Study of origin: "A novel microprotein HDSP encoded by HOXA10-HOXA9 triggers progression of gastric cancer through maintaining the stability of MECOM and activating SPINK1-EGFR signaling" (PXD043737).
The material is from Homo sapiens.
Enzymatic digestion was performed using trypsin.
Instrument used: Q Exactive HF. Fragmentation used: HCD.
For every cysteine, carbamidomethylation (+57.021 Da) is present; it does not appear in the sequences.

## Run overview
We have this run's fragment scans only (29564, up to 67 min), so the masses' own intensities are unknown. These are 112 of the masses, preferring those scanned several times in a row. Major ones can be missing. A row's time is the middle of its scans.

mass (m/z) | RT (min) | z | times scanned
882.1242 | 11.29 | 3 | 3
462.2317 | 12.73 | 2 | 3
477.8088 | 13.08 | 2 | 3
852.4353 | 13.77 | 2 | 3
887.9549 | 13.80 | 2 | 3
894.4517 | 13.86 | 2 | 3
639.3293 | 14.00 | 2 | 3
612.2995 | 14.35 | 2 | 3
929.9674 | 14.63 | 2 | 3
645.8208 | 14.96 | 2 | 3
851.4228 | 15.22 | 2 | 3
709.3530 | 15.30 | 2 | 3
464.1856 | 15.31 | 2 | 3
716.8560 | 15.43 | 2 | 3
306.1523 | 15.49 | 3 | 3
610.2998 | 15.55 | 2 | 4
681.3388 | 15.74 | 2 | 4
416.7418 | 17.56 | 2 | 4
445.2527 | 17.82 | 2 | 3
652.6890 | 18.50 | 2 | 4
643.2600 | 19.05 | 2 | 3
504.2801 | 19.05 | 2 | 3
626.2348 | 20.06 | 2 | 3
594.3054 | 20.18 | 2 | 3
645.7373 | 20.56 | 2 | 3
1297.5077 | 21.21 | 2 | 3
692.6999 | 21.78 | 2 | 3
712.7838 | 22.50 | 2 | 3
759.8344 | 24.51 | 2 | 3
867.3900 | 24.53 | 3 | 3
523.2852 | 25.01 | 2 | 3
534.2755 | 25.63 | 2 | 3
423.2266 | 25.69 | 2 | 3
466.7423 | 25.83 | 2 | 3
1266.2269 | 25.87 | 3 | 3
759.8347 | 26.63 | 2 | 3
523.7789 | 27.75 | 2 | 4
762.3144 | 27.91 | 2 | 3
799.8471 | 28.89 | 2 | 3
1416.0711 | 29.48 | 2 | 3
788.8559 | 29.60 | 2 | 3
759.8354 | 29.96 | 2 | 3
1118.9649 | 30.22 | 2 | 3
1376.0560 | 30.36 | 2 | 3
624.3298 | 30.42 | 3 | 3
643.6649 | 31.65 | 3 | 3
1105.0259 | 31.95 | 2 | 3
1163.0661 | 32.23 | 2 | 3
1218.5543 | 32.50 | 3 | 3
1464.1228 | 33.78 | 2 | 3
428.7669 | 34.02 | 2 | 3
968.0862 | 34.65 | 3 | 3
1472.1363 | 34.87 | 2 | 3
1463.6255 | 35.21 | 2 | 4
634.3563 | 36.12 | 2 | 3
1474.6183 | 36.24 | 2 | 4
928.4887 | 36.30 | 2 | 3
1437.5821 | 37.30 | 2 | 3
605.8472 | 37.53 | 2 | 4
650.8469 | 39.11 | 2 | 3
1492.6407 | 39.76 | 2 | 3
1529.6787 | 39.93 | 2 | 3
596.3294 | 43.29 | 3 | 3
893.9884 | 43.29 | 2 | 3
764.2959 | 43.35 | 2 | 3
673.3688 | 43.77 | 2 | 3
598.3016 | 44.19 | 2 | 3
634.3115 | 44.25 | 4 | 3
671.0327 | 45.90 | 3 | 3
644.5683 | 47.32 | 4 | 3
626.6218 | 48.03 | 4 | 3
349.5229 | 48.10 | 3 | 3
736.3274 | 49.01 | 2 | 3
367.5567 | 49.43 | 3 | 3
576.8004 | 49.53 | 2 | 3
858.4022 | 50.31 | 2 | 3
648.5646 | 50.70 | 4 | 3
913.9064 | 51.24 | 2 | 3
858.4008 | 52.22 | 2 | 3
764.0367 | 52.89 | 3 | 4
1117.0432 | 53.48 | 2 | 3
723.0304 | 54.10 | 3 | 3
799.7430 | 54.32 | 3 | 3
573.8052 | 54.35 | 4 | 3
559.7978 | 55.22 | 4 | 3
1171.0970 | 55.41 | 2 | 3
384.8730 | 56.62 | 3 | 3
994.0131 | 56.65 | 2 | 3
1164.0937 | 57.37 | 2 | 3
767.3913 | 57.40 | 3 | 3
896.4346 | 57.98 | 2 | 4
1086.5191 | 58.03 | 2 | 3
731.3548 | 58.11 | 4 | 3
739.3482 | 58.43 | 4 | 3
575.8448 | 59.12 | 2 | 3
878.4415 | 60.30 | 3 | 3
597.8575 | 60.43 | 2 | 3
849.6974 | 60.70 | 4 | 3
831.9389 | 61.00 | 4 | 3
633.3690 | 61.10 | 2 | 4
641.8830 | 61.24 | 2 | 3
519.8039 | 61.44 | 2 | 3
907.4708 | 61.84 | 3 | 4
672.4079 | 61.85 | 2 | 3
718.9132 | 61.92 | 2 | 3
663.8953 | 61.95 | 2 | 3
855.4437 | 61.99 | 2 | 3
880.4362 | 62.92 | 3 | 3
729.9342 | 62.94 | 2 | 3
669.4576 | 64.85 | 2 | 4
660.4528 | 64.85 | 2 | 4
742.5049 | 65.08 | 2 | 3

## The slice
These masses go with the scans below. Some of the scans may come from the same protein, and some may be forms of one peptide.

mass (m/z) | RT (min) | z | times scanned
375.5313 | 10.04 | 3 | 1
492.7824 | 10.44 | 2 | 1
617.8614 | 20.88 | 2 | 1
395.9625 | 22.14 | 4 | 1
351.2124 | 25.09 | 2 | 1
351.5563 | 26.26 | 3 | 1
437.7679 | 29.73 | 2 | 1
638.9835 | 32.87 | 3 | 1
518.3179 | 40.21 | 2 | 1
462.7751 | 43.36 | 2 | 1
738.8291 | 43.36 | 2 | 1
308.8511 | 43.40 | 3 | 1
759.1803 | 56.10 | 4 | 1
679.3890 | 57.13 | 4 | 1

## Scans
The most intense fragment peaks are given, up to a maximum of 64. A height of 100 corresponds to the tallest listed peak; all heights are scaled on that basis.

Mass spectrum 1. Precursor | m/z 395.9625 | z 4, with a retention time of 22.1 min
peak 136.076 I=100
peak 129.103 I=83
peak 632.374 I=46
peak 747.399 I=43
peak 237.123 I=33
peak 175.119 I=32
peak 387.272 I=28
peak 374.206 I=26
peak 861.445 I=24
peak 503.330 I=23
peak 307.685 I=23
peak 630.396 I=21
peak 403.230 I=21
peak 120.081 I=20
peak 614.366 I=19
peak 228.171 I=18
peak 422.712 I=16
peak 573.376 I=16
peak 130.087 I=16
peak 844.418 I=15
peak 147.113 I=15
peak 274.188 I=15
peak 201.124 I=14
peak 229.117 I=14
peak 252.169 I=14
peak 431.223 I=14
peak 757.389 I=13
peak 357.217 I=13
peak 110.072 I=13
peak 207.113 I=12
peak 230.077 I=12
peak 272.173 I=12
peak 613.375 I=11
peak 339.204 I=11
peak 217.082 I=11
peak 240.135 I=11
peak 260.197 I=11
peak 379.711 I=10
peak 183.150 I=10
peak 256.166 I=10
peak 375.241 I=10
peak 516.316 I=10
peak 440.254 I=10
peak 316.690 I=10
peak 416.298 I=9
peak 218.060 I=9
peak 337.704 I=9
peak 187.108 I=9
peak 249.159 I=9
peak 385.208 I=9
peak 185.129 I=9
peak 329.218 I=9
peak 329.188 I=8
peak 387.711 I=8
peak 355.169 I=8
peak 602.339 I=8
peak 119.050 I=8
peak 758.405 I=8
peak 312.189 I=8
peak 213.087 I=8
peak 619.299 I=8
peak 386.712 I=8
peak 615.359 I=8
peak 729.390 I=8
Fragment matches: 136.08: immonium Y, 129.10: y1-H2O+, 632.37: y5+, 747.40: y6+, 374.21: y6++, 861.45: y7+, 503.33: y4+, 307.69: y5-H2O++, 614.37: y5-H2O+, 228.17: b2+, 422.71: y7-NH3++, 130.09: y1-NH3+, 844.42: y7-NH3+, 147.11: y1+, 201.12: int VE-CO, 229.12: int VE, 252.17: y4++, 431.22: y7++, 230.08: int ND, 217.08: int ES, 260.20: y2+, 316.69: y5++, 416.30: y3+, 729.39: y6-H2O+
Best candidate: VKVETYNDESRIK
Conf.: 0.99
Alternative assignments: none
From: Replication protein A 70 kDa DNA-binding subunit (RPA1, P27694)

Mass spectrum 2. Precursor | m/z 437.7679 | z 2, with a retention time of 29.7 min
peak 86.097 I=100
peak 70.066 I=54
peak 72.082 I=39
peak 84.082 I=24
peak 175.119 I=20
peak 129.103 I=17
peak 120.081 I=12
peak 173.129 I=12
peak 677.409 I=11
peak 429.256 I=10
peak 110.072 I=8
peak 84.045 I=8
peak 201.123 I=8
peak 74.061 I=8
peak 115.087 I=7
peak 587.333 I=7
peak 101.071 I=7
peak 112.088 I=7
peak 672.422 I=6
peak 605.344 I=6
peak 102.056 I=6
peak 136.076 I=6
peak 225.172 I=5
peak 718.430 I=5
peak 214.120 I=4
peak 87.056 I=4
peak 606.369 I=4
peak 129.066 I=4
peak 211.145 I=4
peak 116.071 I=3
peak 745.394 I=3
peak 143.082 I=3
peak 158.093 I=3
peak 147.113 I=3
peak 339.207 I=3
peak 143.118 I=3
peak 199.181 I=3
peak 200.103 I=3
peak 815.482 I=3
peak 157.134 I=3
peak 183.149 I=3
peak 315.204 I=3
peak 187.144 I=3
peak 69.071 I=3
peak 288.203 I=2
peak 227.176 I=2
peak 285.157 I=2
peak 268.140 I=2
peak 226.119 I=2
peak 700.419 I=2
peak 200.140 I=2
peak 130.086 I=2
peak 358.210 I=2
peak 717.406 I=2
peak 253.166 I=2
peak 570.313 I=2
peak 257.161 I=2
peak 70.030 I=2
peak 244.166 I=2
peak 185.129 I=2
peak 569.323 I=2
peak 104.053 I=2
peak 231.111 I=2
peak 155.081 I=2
Fragment matches: 86.10: immonium L/I, 72.08: immonium V, 175.12: y1+, 173.13: int SI-CO, 429.26: parent-NH3++, 201.12: int SI, 587.33: b5+, 112.09: immonium R-NH3, 672.42: a6+, 605.34: y5+, 718.43: y6+, 158.09: y1-NH3+, 288.20: y2+, 700.42: b6+, 358.21: y3-NH3+, 253.17: b2-NH3+, 570.31: b5-NH3+, 569.32: b5-H2O+, 104.05: immonium M
Best candidate: RLVMSIR
Conf.: 0.95
Alternative assignments: none
From: Replication protein A 70 kDa DNA-binding subunit (RPA1, P27694) (or a close relative)

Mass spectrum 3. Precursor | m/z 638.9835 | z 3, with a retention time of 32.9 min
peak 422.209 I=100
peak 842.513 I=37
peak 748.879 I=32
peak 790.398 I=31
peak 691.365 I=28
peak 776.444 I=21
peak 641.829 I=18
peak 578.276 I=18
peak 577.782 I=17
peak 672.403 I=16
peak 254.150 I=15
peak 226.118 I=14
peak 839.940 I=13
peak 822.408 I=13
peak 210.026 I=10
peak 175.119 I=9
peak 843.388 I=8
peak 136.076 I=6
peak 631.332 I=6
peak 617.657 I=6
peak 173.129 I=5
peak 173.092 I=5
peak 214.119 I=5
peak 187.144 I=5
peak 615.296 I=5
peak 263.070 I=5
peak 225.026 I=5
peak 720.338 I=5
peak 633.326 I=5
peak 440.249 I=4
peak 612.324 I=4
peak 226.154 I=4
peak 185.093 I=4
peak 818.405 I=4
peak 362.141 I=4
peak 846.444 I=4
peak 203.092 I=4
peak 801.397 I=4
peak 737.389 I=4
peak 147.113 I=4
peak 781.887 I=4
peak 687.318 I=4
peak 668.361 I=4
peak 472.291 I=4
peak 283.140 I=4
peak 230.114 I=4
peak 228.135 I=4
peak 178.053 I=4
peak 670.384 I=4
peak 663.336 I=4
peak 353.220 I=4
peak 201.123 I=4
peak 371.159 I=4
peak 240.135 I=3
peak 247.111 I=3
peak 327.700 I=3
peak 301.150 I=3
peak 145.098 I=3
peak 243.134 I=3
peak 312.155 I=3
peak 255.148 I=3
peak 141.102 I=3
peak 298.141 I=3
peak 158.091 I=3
Fragment matches: 422.21: y6++, 748.88: y12++, 691.37: y11++, 641.83: y10++, 577.78: y9++, 254.15: b3-H2O+, 175.12: y1+, 136.08: immonium Y, 173.13: int TV-CO, 173.09: b2+, 263.07: int M(+15.99)D, 440.25: int DVKP, 226.15: int KP, 362.14: int VM(+15.99)D, 201.12: int TV, 247.11: int VM(+15.99), 145.10: a2+, 312.16: int PVD, 158.09: y1-NH3+
Best candidate: ATVM(+15.99)DVKPVDYREYGR
Conf.: 0.99
Alternative assignments: none
From: Replication protein A 70 kDa DNA-binding subunit (RPA1, P27694)

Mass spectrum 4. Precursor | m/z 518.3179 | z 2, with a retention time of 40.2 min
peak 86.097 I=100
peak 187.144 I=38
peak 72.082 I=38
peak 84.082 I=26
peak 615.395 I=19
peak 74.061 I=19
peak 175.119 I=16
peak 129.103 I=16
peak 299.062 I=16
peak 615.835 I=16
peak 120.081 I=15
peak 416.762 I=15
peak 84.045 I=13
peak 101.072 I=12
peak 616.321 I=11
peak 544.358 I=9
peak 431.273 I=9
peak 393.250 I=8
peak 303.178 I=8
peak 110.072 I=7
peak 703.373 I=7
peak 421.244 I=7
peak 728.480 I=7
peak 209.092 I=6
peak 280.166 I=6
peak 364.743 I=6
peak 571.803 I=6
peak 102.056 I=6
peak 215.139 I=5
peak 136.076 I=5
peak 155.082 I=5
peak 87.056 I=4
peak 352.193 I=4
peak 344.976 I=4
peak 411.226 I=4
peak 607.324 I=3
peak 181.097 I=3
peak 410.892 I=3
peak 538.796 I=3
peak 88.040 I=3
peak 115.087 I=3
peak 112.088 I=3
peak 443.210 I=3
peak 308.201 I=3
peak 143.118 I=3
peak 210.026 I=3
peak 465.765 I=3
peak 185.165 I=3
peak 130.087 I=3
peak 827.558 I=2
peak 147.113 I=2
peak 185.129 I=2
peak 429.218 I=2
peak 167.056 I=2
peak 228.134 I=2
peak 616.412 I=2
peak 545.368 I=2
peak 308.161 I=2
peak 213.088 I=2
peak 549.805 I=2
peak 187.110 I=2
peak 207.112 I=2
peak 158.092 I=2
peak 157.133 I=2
Fragment matches: 86.10: immonium L/I, 72.08: immonium V, 84.08: immonium K-NH3, 615.40: y6+, 175.12: y1+, 84.05: a1+, 101.07: immonium Q, 544.36: y5+, 431.27: y4+, 393.25: a4+, 303.18: y3+, 421.24: b4+, 728.48: y7+, 209.09: b2+, 280.17: a3+, 364.74: y7++, 181.10: a2+, 112.09: immonium R-NH3, 308.20: y6++, 185.13: int LA, 308.16: b3+, 158.09: y1-NH3+, 157.13: int LA-CO
Best candidate: (-17.03)-QPVLAIKGAR
Conf.: 0.99
Alternative assignments: none
From: Replication protein A 70 kDa DNA-binding subunit (RPA1, P27694)

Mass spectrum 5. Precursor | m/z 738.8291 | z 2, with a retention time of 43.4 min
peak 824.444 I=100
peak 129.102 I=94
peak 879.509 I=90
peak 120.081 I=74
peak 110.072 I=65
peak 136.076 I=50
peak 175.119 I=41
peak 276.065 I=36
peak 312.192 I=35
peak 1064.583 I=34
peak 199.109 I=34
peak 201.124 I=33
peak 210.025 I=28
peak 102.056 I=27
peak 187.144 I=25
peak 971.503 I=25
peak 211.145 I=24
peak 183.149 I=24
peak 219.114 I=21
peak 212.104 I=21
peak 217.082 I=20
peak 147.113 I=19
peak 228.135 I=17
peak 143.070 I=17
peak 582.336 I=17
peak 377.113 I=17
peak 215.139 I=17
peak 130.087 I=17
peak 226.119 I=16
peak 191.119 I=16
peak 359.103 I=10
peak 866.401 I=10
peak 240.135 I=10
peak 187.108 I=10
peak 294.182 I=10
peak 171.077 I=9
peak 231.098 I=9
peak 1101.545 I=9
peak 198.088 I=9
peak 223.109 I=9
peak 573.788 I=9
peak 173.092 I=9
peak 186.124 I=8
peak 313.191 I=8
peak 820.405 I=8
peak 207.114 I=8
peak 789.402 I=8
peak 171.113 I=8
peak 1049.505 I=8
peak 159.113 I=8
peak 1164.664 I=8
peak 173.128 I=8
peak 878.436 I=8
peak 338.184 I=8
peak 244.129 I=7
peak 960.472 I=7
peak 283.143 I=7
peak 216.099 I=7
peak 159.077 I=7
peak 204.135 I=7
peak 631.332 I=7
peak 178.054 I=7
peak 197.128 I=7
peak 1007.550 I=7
Fragment matches: 824.44: y6+, 120.08: immonium F, 136.08: immonium Y, 175.12: y1+, 276.07: b2+, 102.06: immonium E, 971.50: y7+, 377.11: b3+, 359.10: b3-H2O+, 338.18: y2+
Best candidate: CDTEFPNFKYR
Conf.: 0.98
Alternative assignments: none
From: Replication protein A 70 kDa DNA-binding subunit (RPA1, P27694)
Probably co-isolated: TPIVGQPSIPGGPVR (2+, m/z 737.92): 199.11: b2+, 312.19: b3+, 582.34: y6+, 879.51: y9+, 1064.58: y11+

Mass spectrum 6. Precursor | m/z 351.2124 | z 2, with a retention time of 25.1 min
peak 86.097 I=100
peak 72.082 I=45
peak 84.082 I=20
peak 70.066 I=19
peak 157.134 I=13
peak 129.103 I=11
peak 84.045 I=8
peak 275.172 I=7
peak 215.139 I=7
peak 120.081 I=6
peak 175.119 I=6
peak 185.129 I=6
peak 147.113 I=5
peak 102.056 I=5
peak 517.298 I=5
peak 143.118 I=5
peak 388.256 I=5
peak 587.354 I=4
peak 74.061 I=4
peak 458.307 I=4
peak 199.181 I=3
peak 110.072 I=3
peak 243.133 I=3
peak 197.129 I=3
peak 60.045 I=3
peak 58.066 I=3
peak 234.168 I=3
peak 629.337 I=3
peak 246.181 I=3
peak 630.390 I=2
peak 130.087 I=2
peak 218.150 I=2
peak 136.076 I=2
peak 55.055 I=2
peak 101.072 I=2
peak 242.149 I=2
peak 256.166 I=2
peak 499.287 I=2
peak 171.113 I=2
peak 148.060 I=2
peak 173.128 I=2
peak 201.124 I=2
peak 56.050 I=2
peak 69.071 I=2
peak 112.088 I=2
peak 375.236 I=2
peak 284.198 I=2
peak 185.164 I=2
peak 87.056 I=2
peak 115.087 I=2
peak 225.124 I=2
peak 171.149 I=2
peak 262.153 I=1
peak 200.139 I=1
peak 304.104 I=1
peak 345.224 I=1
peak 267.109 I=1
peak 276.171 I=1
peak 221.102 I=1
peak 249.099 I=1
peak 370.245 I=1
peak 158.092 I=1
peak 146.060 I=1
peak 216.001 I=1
Fragment matches: 86.10: immonium L/I, 84.08: immonium K-NH3, 157.13: a2+, 129.10: y1-H2O+, 84.05: immonium E-H2O, 275.17: y3+, 215.14: int LE-CO, 185.13: b2+, 147.11: y1+, 102.06: immonium E, 517.30: y5+, 143.12: int LG-CO, 388.26: y4+, 243.13: int LE, 130.09: y1-NH3+, 218.15: y2+, 242.15: int LGA, 499.29: y5-H2O+, 171.11: int LG, 201.12: y2-NH3+, 225.12: int LE-H2O, 200.14: y2-H2O+, 370.25: y4-H2O+
Best candidate: ALELGAK
Conf.: 0.95
Alternative assignments: none
From: DNA repair protein XRCC1 (XRCC1, P18887) (or a close relative)

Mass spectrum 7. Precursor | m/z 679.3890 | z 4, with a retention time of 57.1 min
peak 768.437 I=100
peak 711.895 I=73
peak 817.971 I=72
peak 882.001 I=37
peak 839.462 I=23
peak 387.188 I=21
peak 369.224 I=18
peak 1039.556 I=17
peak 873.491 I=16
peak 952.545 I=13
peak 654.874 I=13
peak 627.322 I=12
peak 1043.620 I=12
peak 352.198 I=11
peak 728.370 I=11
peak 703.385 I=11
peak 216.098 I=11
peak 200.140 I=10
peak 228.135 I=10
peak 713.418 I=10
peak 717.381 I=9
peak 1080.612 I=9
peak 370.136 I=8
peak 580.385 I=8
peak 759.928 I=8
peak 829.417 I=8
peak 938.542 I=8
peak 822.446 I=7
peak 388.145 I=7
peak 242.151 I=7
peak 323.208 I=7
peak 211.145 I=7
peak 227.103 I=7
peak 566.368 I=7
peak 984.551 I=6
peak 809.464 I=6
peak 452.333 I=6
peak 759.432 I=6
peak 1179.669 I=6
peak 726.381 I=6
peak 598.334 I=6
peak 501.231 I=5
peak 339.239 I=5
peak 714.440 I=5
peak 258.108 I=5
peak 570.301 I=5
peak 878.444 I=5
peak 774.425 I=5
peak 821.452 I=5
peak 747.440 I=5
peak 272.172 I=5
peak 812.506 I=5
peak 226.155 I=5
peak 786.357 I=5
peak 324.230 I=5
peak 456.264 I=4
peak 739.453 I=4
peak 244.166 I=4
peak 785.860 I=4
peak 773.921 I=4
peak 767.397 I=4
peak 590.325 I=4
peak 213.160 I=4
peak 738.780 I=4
Fragment matches: 768.44: y14++, 711.90: y13++, 817.97: y15++, 882.00: y16++, 839.46: b8+, 369.22: y3+, 1039.56: y10+, 873.49: y16-NH3++, 952.55: b9+, 654.87: y12++, 627.32: y6+, 1043.62: y19++, 352.20: y3-NH3+, 728.37: y7+, 703.39: y13-NH3++, 216.10: int TN, 200.14: int NI-CO, 228.14: int NI, 1080.61: b10+, 370.14: b4-H2O+, 759.93: y14-NH3++, 829.42: y8+, 938.54: y17++, 388.15: b4+, 242.15: int LQ, 211.15: int PI, 809.46: y15-NH3++, 759.43: y14-H2O++, 1179.67: b11+, 726.38: b7+, 598.33: y11++, 501.23: b5+, 339.24: int IKP, 570.30: y5+, 821.45: b8-H2O+, 272.17: y2+, 226.16: int KP, 324.23: int PIL, 213.16: int VI, 738.78: y20+++
Best candidate: GDTNIKPILQVINIRPITTGNSPPR
Conf.: 0.99
Alternative assignments: none
From: Replication protein A 70 kDa DNA-binding subunit (RPA1, P27694)

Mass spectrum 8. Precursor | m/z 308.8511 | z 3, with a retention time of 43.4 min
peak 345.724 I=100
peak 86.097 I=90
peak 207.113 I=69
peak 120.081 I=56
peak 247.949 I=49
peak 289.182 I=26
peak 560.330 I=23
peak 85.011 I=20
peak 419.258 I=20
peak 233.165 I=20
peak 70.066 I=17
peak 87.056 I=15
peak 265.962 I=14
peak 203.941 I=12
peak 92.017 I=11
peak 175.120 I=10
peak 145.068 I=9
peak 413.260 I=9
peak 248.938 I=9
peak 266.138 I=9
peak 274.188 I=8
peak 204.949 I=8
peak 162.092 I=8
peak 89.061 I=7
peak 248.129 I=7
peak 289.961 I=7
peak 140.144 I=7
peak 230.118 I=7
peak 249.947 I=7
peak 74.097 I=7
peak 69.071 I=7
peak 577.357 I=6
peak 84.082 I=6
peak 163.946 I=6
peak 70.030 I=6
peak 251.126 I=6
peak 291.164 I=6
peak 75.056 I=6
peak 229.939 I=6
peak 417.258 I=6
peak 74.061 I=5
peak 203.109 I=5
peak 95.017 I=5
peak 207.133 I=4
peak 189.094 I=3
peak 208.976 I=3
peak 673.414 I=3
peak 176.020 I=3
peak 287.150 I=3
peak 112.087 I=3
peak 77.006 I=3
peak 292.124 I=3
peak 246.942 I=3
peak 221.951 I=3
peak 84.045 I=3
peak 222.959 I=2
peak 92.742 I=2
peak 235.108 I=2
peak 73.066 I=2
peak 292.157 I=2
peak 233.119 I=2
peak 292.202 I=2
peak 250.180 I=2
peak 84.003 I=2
Fragment matches: 345.72: y5++, 86.10: immonium L/I, 207.11: a2+, 120.08: immonium F, 289.18: y4++, 560.33: y4-NH3+, 419.26: y6++, 175.12: y1+, 413.26: y3-NH3+, 274.19: y2+, 577.36: y4+, 417.26: int IFR, 207.13: y3-NH3++, 673.41: y5-NH3+, 112.09: immonium R-NH3, 235.11: b2+
Best candidate: SFIFRVR
Conf.: 0.99
Alternative assignments: none
From: Replication protein A 70 kDa DNA-binding subunit (RPA1, P27694)

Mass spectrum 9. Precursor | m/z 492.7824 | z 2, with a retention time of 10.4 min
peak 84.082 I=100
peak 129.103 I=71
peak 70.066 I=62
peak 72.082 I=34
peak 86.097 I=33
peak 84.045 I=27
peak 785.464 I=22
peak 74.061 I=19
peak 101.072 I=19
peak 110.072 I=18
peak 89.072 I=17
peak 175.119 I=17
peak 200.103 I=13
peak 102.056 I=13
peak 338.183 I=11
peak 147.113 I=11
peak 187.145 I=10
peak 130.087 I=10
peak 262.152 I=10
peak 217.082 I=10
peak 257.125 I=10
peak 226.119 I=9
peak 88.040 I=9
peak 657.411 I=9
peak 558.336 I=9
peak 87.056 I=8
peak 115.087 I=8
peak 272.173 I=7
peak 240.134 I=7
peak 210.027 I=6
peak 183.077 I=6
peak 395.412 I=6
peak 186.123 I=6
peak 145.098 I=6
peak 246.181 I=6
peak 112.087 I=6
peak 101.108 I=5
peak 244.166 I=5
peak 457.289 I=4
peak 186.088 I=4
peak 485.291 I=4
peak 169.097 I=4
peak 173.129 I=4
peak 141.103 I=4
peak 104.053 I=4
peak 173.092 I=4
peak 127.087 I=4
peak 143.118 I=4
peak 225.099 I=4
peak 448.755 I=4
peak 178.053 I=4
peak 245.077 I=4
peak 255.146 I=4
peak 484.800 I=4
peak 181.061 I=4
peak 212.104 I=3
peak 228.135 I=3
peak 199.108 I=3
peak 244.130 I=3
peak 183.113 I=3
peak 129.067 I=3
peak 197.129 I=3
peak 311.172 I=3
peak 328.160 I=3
Fragment matches: 84.08: immonium K-NH3, 70.07: immonium P, 72.08: immonium V, 84.05: immonium Q-NH3, 785.46: y8+, 74.06: immonium T, 101.07: immonium Q, 175.12: y1+, 200.10: b2+, 257.13: b3+, 657.41: y6+, 558.34: y5+, 272.17: y2+, 183.08: b2-NH3+, 112.09: immonium R-NH3, 101.11: immonium K, 457.29: y4+, 448.76: y9-NH3++, 255.15: y2-NH3+, 228.14: int GAV, 328.16: b4+
Best candidate: AQGAVTGKPR
Conf.: 0.99
Alternative assignments: none
From: DNA repair protein XRCC1 (XRCC1, P18887)

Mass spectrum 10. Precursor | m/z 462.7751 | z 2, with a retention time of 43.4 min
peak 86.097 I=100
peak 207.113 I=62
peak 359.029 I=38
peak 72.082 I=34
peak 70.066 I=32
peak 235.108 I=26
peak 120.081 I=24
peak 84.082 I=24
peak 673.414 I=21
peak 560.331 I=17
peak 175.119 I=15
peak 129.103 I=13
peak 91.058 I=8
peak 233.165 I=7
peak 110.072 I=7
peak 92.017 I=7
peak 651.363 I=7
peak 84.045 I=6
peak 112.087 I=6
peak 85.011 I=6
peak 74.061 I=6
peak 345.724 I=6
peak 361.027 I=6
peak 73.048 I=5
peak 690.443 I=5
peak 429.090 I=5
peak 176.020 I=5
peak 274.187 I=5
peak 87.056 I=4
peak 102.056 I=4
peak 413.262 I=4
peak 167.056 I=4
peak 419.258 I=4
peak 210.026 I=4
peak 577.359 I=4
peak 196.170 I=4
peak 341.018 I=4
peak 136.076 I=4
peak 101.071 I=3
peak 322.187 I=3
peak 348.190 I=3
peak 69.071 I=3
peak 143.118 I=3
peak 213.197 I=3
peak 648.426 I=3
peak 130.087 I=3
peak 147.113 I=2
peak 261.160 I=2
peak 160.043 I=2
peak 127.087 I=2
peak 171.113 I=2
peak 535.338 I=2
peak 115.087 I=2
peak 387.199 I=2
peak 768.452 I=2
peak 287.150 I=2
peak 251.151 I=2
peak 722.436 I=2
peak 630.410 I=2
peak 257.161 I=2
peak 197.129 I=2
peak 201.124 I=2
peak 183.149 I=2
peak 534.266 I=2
The same neutral mass as scan 8, at another charge and at about the same time. The peaks in common include scan 8's b2+, y1+, y2+, y4+, y5++ and y6++.
Fragment matches: 86.10: immonium L/I, 207.11: a2+, 72.08: immonium V, 235.11: b2+, 120.08: immonium F, 673.41: y5-NH3+, 560.33: y4-NH3+, 175.12: y1+, 233.17: int FI-CO, 651.36: b5+, 112.09: immonium R-NH3, 345.72: y5++, 690.44: y5+, 274.19: y2+, 413.26: y3-NH3+, 419.26: y6++, 577.36: y4+, 348.19: b3+, 261.16: int FI, 257.16: y2-NH3+
Best candidate: SFIFRVR
Conf.: 0.98
Alternative assignments: none
From: Replication protein A 70 kDa DNA-binding subunit (RPA1, P27694)

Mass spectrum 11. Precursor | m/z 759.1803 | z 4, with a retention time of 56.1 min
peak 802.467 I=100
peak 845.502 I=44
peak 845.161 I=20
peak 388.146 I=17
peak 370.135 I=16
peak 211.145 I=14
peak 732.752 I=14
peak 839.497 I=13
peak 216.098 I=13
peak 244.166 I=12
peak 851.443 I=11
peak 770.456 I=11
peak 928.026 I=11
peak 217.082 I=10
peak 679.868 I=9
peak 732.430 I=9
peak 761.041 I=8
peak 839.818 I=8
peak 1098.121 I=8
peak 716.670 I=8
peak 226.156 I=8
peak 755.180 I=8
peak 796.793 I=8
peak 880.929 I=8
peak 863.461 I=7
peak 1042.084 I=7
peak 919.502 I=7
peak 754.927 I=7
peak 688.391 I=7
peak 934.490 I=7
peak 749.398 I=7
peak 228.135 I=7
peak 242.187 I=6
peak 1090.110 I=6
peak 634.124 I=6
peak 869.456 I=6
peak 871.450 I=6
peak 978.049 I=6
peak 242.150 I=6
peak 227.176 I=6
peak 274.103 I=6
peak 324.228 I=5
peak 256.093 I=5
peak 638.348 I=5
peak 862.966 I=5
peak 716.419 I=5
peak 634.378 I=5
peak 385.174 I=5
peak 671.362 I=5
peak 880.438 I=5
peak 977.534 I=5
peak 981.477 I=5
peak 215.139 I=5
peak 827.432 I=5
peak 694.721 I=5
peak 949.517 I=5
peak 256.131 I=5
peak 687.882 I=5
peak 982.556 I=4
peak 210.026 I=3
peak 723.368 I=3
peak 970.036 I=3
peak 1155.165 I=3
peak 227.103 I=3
Against scan 7, this peptide measures about 319.17 Da heavier. Recurring here: that scan's b4+. Moved by the same mass, divided by the ion's charge: scan 7's y3+ to 688.39 (y5+ here), y14++ to 928.03 (y16++ here), y15++ to 977.53 (y17++ here), y17++ to 1098.12 (y19++ here), y20+++ to 845.16 (y22+++ here).
Fragment matches: 802.47: y21+++, 845.50: y22+++ M+1, 845.16: y22+++, 388.15: b4+, 370.14: b4-H2O+, 211.15: int PI, 216.10: int TN, 928.03: y16++, 217.08: int DT, 679.87: y12++, 732.43: y19+++, 1098.12: y19++, 226.16: int KP, 755.18: parent-NH3++++ M+1, 863.46: y15-NH3++ M+1, 919.50: y16-NH3++, 754.93: parent-NH3++++, 688.39: y5+, 749.40: y13-NH3++, 228.14: int NI, 242.19: int IK, 871.45: y7-H2O+, 242.15: int LQ, 227.18: int IL, 274.10: b3+, 324.23: int PIL, 256.09: b3-H2O+, 862.97: y15-NH3++, 671.36: y5-NH3+, 977.53: y17++, 215.14: int IT, 694.72: y18+++
Best candidate: GDTNIKPILQVINIRPITTGNSPPRYR
Conf.: 0.90
Alternative assignments: none
From: Replication protein A 70 kDa DNA-binding subunit (RPA1, P27694)

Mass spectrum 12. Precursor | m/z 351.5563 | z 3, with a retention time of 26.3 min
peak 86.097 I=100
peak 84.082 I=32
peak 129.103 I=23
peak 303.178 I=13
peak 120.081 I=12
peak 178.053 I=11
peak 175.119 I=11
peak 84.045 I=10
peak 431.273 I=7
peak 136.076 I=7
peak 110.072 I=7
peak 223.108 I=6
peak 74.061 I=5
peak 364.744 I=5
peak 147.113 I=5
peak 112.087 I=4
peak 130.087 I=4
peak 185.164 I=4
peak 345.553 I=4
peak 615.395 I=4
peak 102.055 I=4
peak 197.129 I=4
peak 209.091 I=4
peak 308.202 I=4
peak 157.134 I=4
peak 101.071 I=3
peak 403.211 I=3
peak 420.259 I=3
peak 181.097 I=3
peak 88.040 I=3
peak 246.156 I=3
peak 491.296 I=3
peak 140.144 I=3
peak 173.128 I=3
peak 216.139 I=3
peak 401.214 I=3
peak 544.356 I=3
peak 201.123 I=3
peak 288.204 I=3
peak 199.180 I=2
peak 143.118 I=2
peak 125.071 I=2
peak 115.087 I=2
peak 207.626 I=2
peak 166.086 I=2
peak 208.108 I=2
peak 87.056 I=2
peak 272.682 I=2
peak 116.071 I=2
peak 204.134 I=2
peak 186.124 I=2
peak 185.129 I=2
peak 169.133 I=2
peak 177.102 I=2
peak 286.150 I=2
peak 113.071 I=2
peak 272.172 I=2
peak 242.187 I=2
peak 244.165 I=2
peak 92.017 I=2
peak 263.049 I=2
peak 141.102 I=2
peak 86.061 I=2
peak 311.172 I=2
Relative to scan 4, this peptide measures about 17.03 Da heavier. The peaks in common include scan 4's y1+, y3+, y4+, y5+, y6+, y6++ and y7++.
Fragment matches: 86.10: immonium L/I, 84.08: immonium K-NH3, 303.18: y3+, 175.12: y1+, 84.05: immonium Q-NH3, 431.27: y4+, 364.74: y7++, 112.09: immonium R-NH3, 345.55: parent-H2O+++, 615.40: y6+, 197.13: int PV, 209.09: b2-NH3+, 308.20: y6++, 157.13: int LA-CO, 101.07: a1+, 420.26: b4-H2O+, 246.16: y2+, 491.30: b5-H2O+, 216.14: y4++, 544.36: y5+, 207.63: y4-NH3++, 208.11: b2-H2O+, 272.68: y5++, 186.12: int KG, 185.13: int LA, 169.13: int PV-CO, 286.15: y3-NH3+, 242.19: int IK
Best candidate: QPVLAIKGAR
Conf.: 0.99
Alternative assignments: none
From: Replication protein A 70 kDa DNA-binding subunit (RPA1, P27694)

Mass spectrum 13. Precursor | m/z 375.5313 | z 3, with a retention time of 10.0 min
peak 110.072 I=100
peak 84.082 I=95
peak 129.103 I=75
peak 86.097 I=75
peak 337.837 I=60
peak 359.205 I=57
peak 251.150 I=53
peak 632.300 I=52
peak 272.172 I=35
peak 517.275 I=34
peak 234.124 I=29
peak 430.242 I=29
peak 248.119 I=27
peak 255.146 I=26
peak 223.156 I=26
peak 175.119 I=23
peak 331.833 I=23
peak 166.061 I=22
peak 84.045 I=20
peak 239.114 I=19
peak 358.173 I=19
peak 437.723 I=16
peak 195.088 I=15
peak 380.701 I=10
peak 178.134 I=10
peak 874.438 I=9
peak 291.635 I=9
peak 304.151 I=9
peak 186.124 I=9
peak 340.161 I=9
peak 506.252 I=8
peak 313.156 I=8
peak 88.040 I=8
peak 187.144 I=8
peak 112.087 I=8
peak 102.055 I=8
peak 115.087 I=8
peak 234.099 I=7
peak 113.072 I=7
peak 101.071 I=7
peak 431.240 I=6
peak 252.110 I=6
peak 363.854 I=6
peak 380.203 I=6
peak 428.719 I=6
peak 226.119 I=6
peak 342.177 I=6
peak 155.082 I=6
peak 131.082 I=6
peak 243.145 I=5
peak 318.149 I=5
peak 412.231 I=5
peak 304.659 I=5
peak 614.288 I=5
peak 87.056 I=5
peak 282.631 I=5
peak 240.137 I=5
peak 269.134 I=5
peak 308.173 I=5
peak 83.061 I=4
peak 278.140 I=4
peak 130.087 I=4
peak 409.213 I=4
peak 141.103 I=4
Fragment matches: 110.07: immonium H, 84.08: immonium K-NH3, 86.10: immonium L/I, 337.84: y10+++, 359.21: y3+, 251.15: b2+, 632.30: y6+, 272.17: y2+, 517.28: y5+, 430.24: y4+, 255.15: y2-NH3+, 223.16: a2+, 175.12: y1+, 358.17: int GGKD, 437.72: y9++, 195.09: int HG, 380.70: y7++, 874.44: y9+, 186.12: int GK, 506.25: y10++, 88.04: immonium D, 112.09: immonium R-NH3, 252.11: int HGG, 380.20: int HGGK, 428.72: y9-H2O++, 342.18: y3-NH3+, 243.15: int GGK, 412.23: y4-H2O+, 304.66: b6++, 614.29: y6-H2O+, 308.17: b3+, 409.21: y8++
Best candidate: LHGGKDSASPR
Conf.: 0.99
Alternative assignments: none
From: DNA topoisomerase 2-alpha (TOP2A, P11388)

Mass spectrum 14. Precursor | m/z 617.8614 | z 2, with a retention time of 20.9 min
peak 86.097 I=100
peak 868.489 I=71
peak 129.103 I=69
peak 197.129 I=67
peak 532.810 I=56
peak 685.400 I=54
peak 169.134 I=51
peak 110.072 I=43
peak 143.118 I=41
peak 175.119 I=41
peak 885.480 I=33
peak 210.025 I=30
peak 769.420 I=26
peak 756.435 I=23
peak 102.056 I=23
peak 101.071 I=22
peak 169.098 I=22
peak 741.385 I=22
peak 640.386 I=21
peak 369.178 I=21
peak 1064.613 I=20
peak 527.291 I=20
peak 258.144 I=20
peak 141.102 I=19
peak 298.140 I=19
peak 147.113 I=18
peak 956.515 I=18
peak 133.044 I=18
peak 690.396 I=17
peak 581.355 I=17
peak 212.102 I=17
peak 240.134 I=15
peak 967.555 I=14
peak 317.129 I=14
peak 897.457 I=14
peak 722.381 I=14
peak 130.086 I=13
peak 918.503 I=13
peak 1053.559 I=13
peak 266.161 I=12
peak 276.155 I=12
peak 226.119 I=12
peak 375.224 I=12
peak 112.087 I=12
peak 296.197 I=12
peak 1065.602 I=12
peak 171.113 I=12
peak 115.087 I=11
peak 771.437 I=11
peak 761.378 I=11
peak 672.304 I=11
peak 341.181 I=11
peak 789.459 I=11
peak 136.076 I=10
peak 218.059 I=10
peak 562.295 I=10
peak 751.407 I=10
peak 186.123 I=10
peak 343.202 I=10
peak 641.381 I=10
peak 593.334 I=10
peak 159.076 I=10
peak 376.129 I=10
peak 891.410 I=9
Fragment matches: 86.10: immonium L/I, 868.49: y7+, 129.10: y1-H2O+, 532.81: y9++, 110.07: immonium H, 143.12: a2+, 769.42: y6+, 102.06: immonium E, 1064.61: y9+, 258.14: y2-H2O+, 147.11: y1+, 690.40: int PVVEHK, 967.56: y8+, 130.09: y1-NH3+, 276.16: y2+, 375.22: y3+, 296.20: int PVV, 171.11: b2+, 562.30: int PVVEH, 751.41: y6-H2O+
Best candidate: GIPVVEHKVEK
Conf.: 0.99
Alternative assignments: none
From: DNA topoisomerase 2-alpha (TOP2A, P11388) (or a close relative)

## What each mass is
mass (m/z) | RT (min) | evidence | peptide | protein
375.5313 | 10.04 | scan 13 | LHGGKDSASPR | TOP2A
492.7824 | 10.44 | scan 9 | AQGAVTGKPR | XRCC1
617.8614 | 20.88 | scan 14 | GIPVVEHKVEK | TOP2A (or a close relative)
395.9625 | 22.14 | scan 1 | VKVETYNDESRIK | RPA1
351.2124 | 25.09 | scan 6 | ALELGAK | XRCC1 (or a close relative)
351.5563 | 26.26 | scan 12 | QPVLAIKGAR | RPA1
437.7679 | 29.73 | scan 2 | RLVMSIR | RPA1 (or a close relative)
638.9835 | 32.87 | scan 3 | ATVM(+15.99)DVKPVDYREYGR | RPA1
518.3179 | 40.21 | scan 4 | (-17.03)-QPVLAIKGAR | RPA1
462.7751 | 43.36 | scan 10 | SFIFRVR | RPA1
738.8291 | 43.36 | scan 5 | CDTEFPNFKYR | RPA1
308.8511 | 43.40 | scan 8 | SFIFRVR | RPA1
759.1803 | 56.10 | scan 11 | GDTNIKPILQVINIRPITTGNSPPRYR | RPA1
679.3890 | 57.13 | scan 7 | GDTNIKPILQVINIRPITTGNSPPR | RPA1

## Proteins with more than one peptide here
- Scans 1, 2, 3, 4, 5, 7, 8, 10, 11 and 12: 8 peptides of Replication protein A 70 kDa DNA-binding subunit (RPA1, P27694). These scans cover residues 17-43, 373-382, 503-513 and 569-611 of its 616 residues. 1 of the peptides could also come from a close relative.
- Scans 6 and 9: 2 peptides of DNA repair protein XRCC1 (XRCC1, P18887). These scans cover residues 291-300 and 342-348 of its 633 residues. 1 of the peptides could also come from a close relative.
- Scans 13 and 14: 2 peptides of DNA topoisomerase 2-alpha (TOP2A, P11388). These scans cover residues 124-134 and 794-804 of its 1531 residues. 1 of the peptides could also come from a close relative.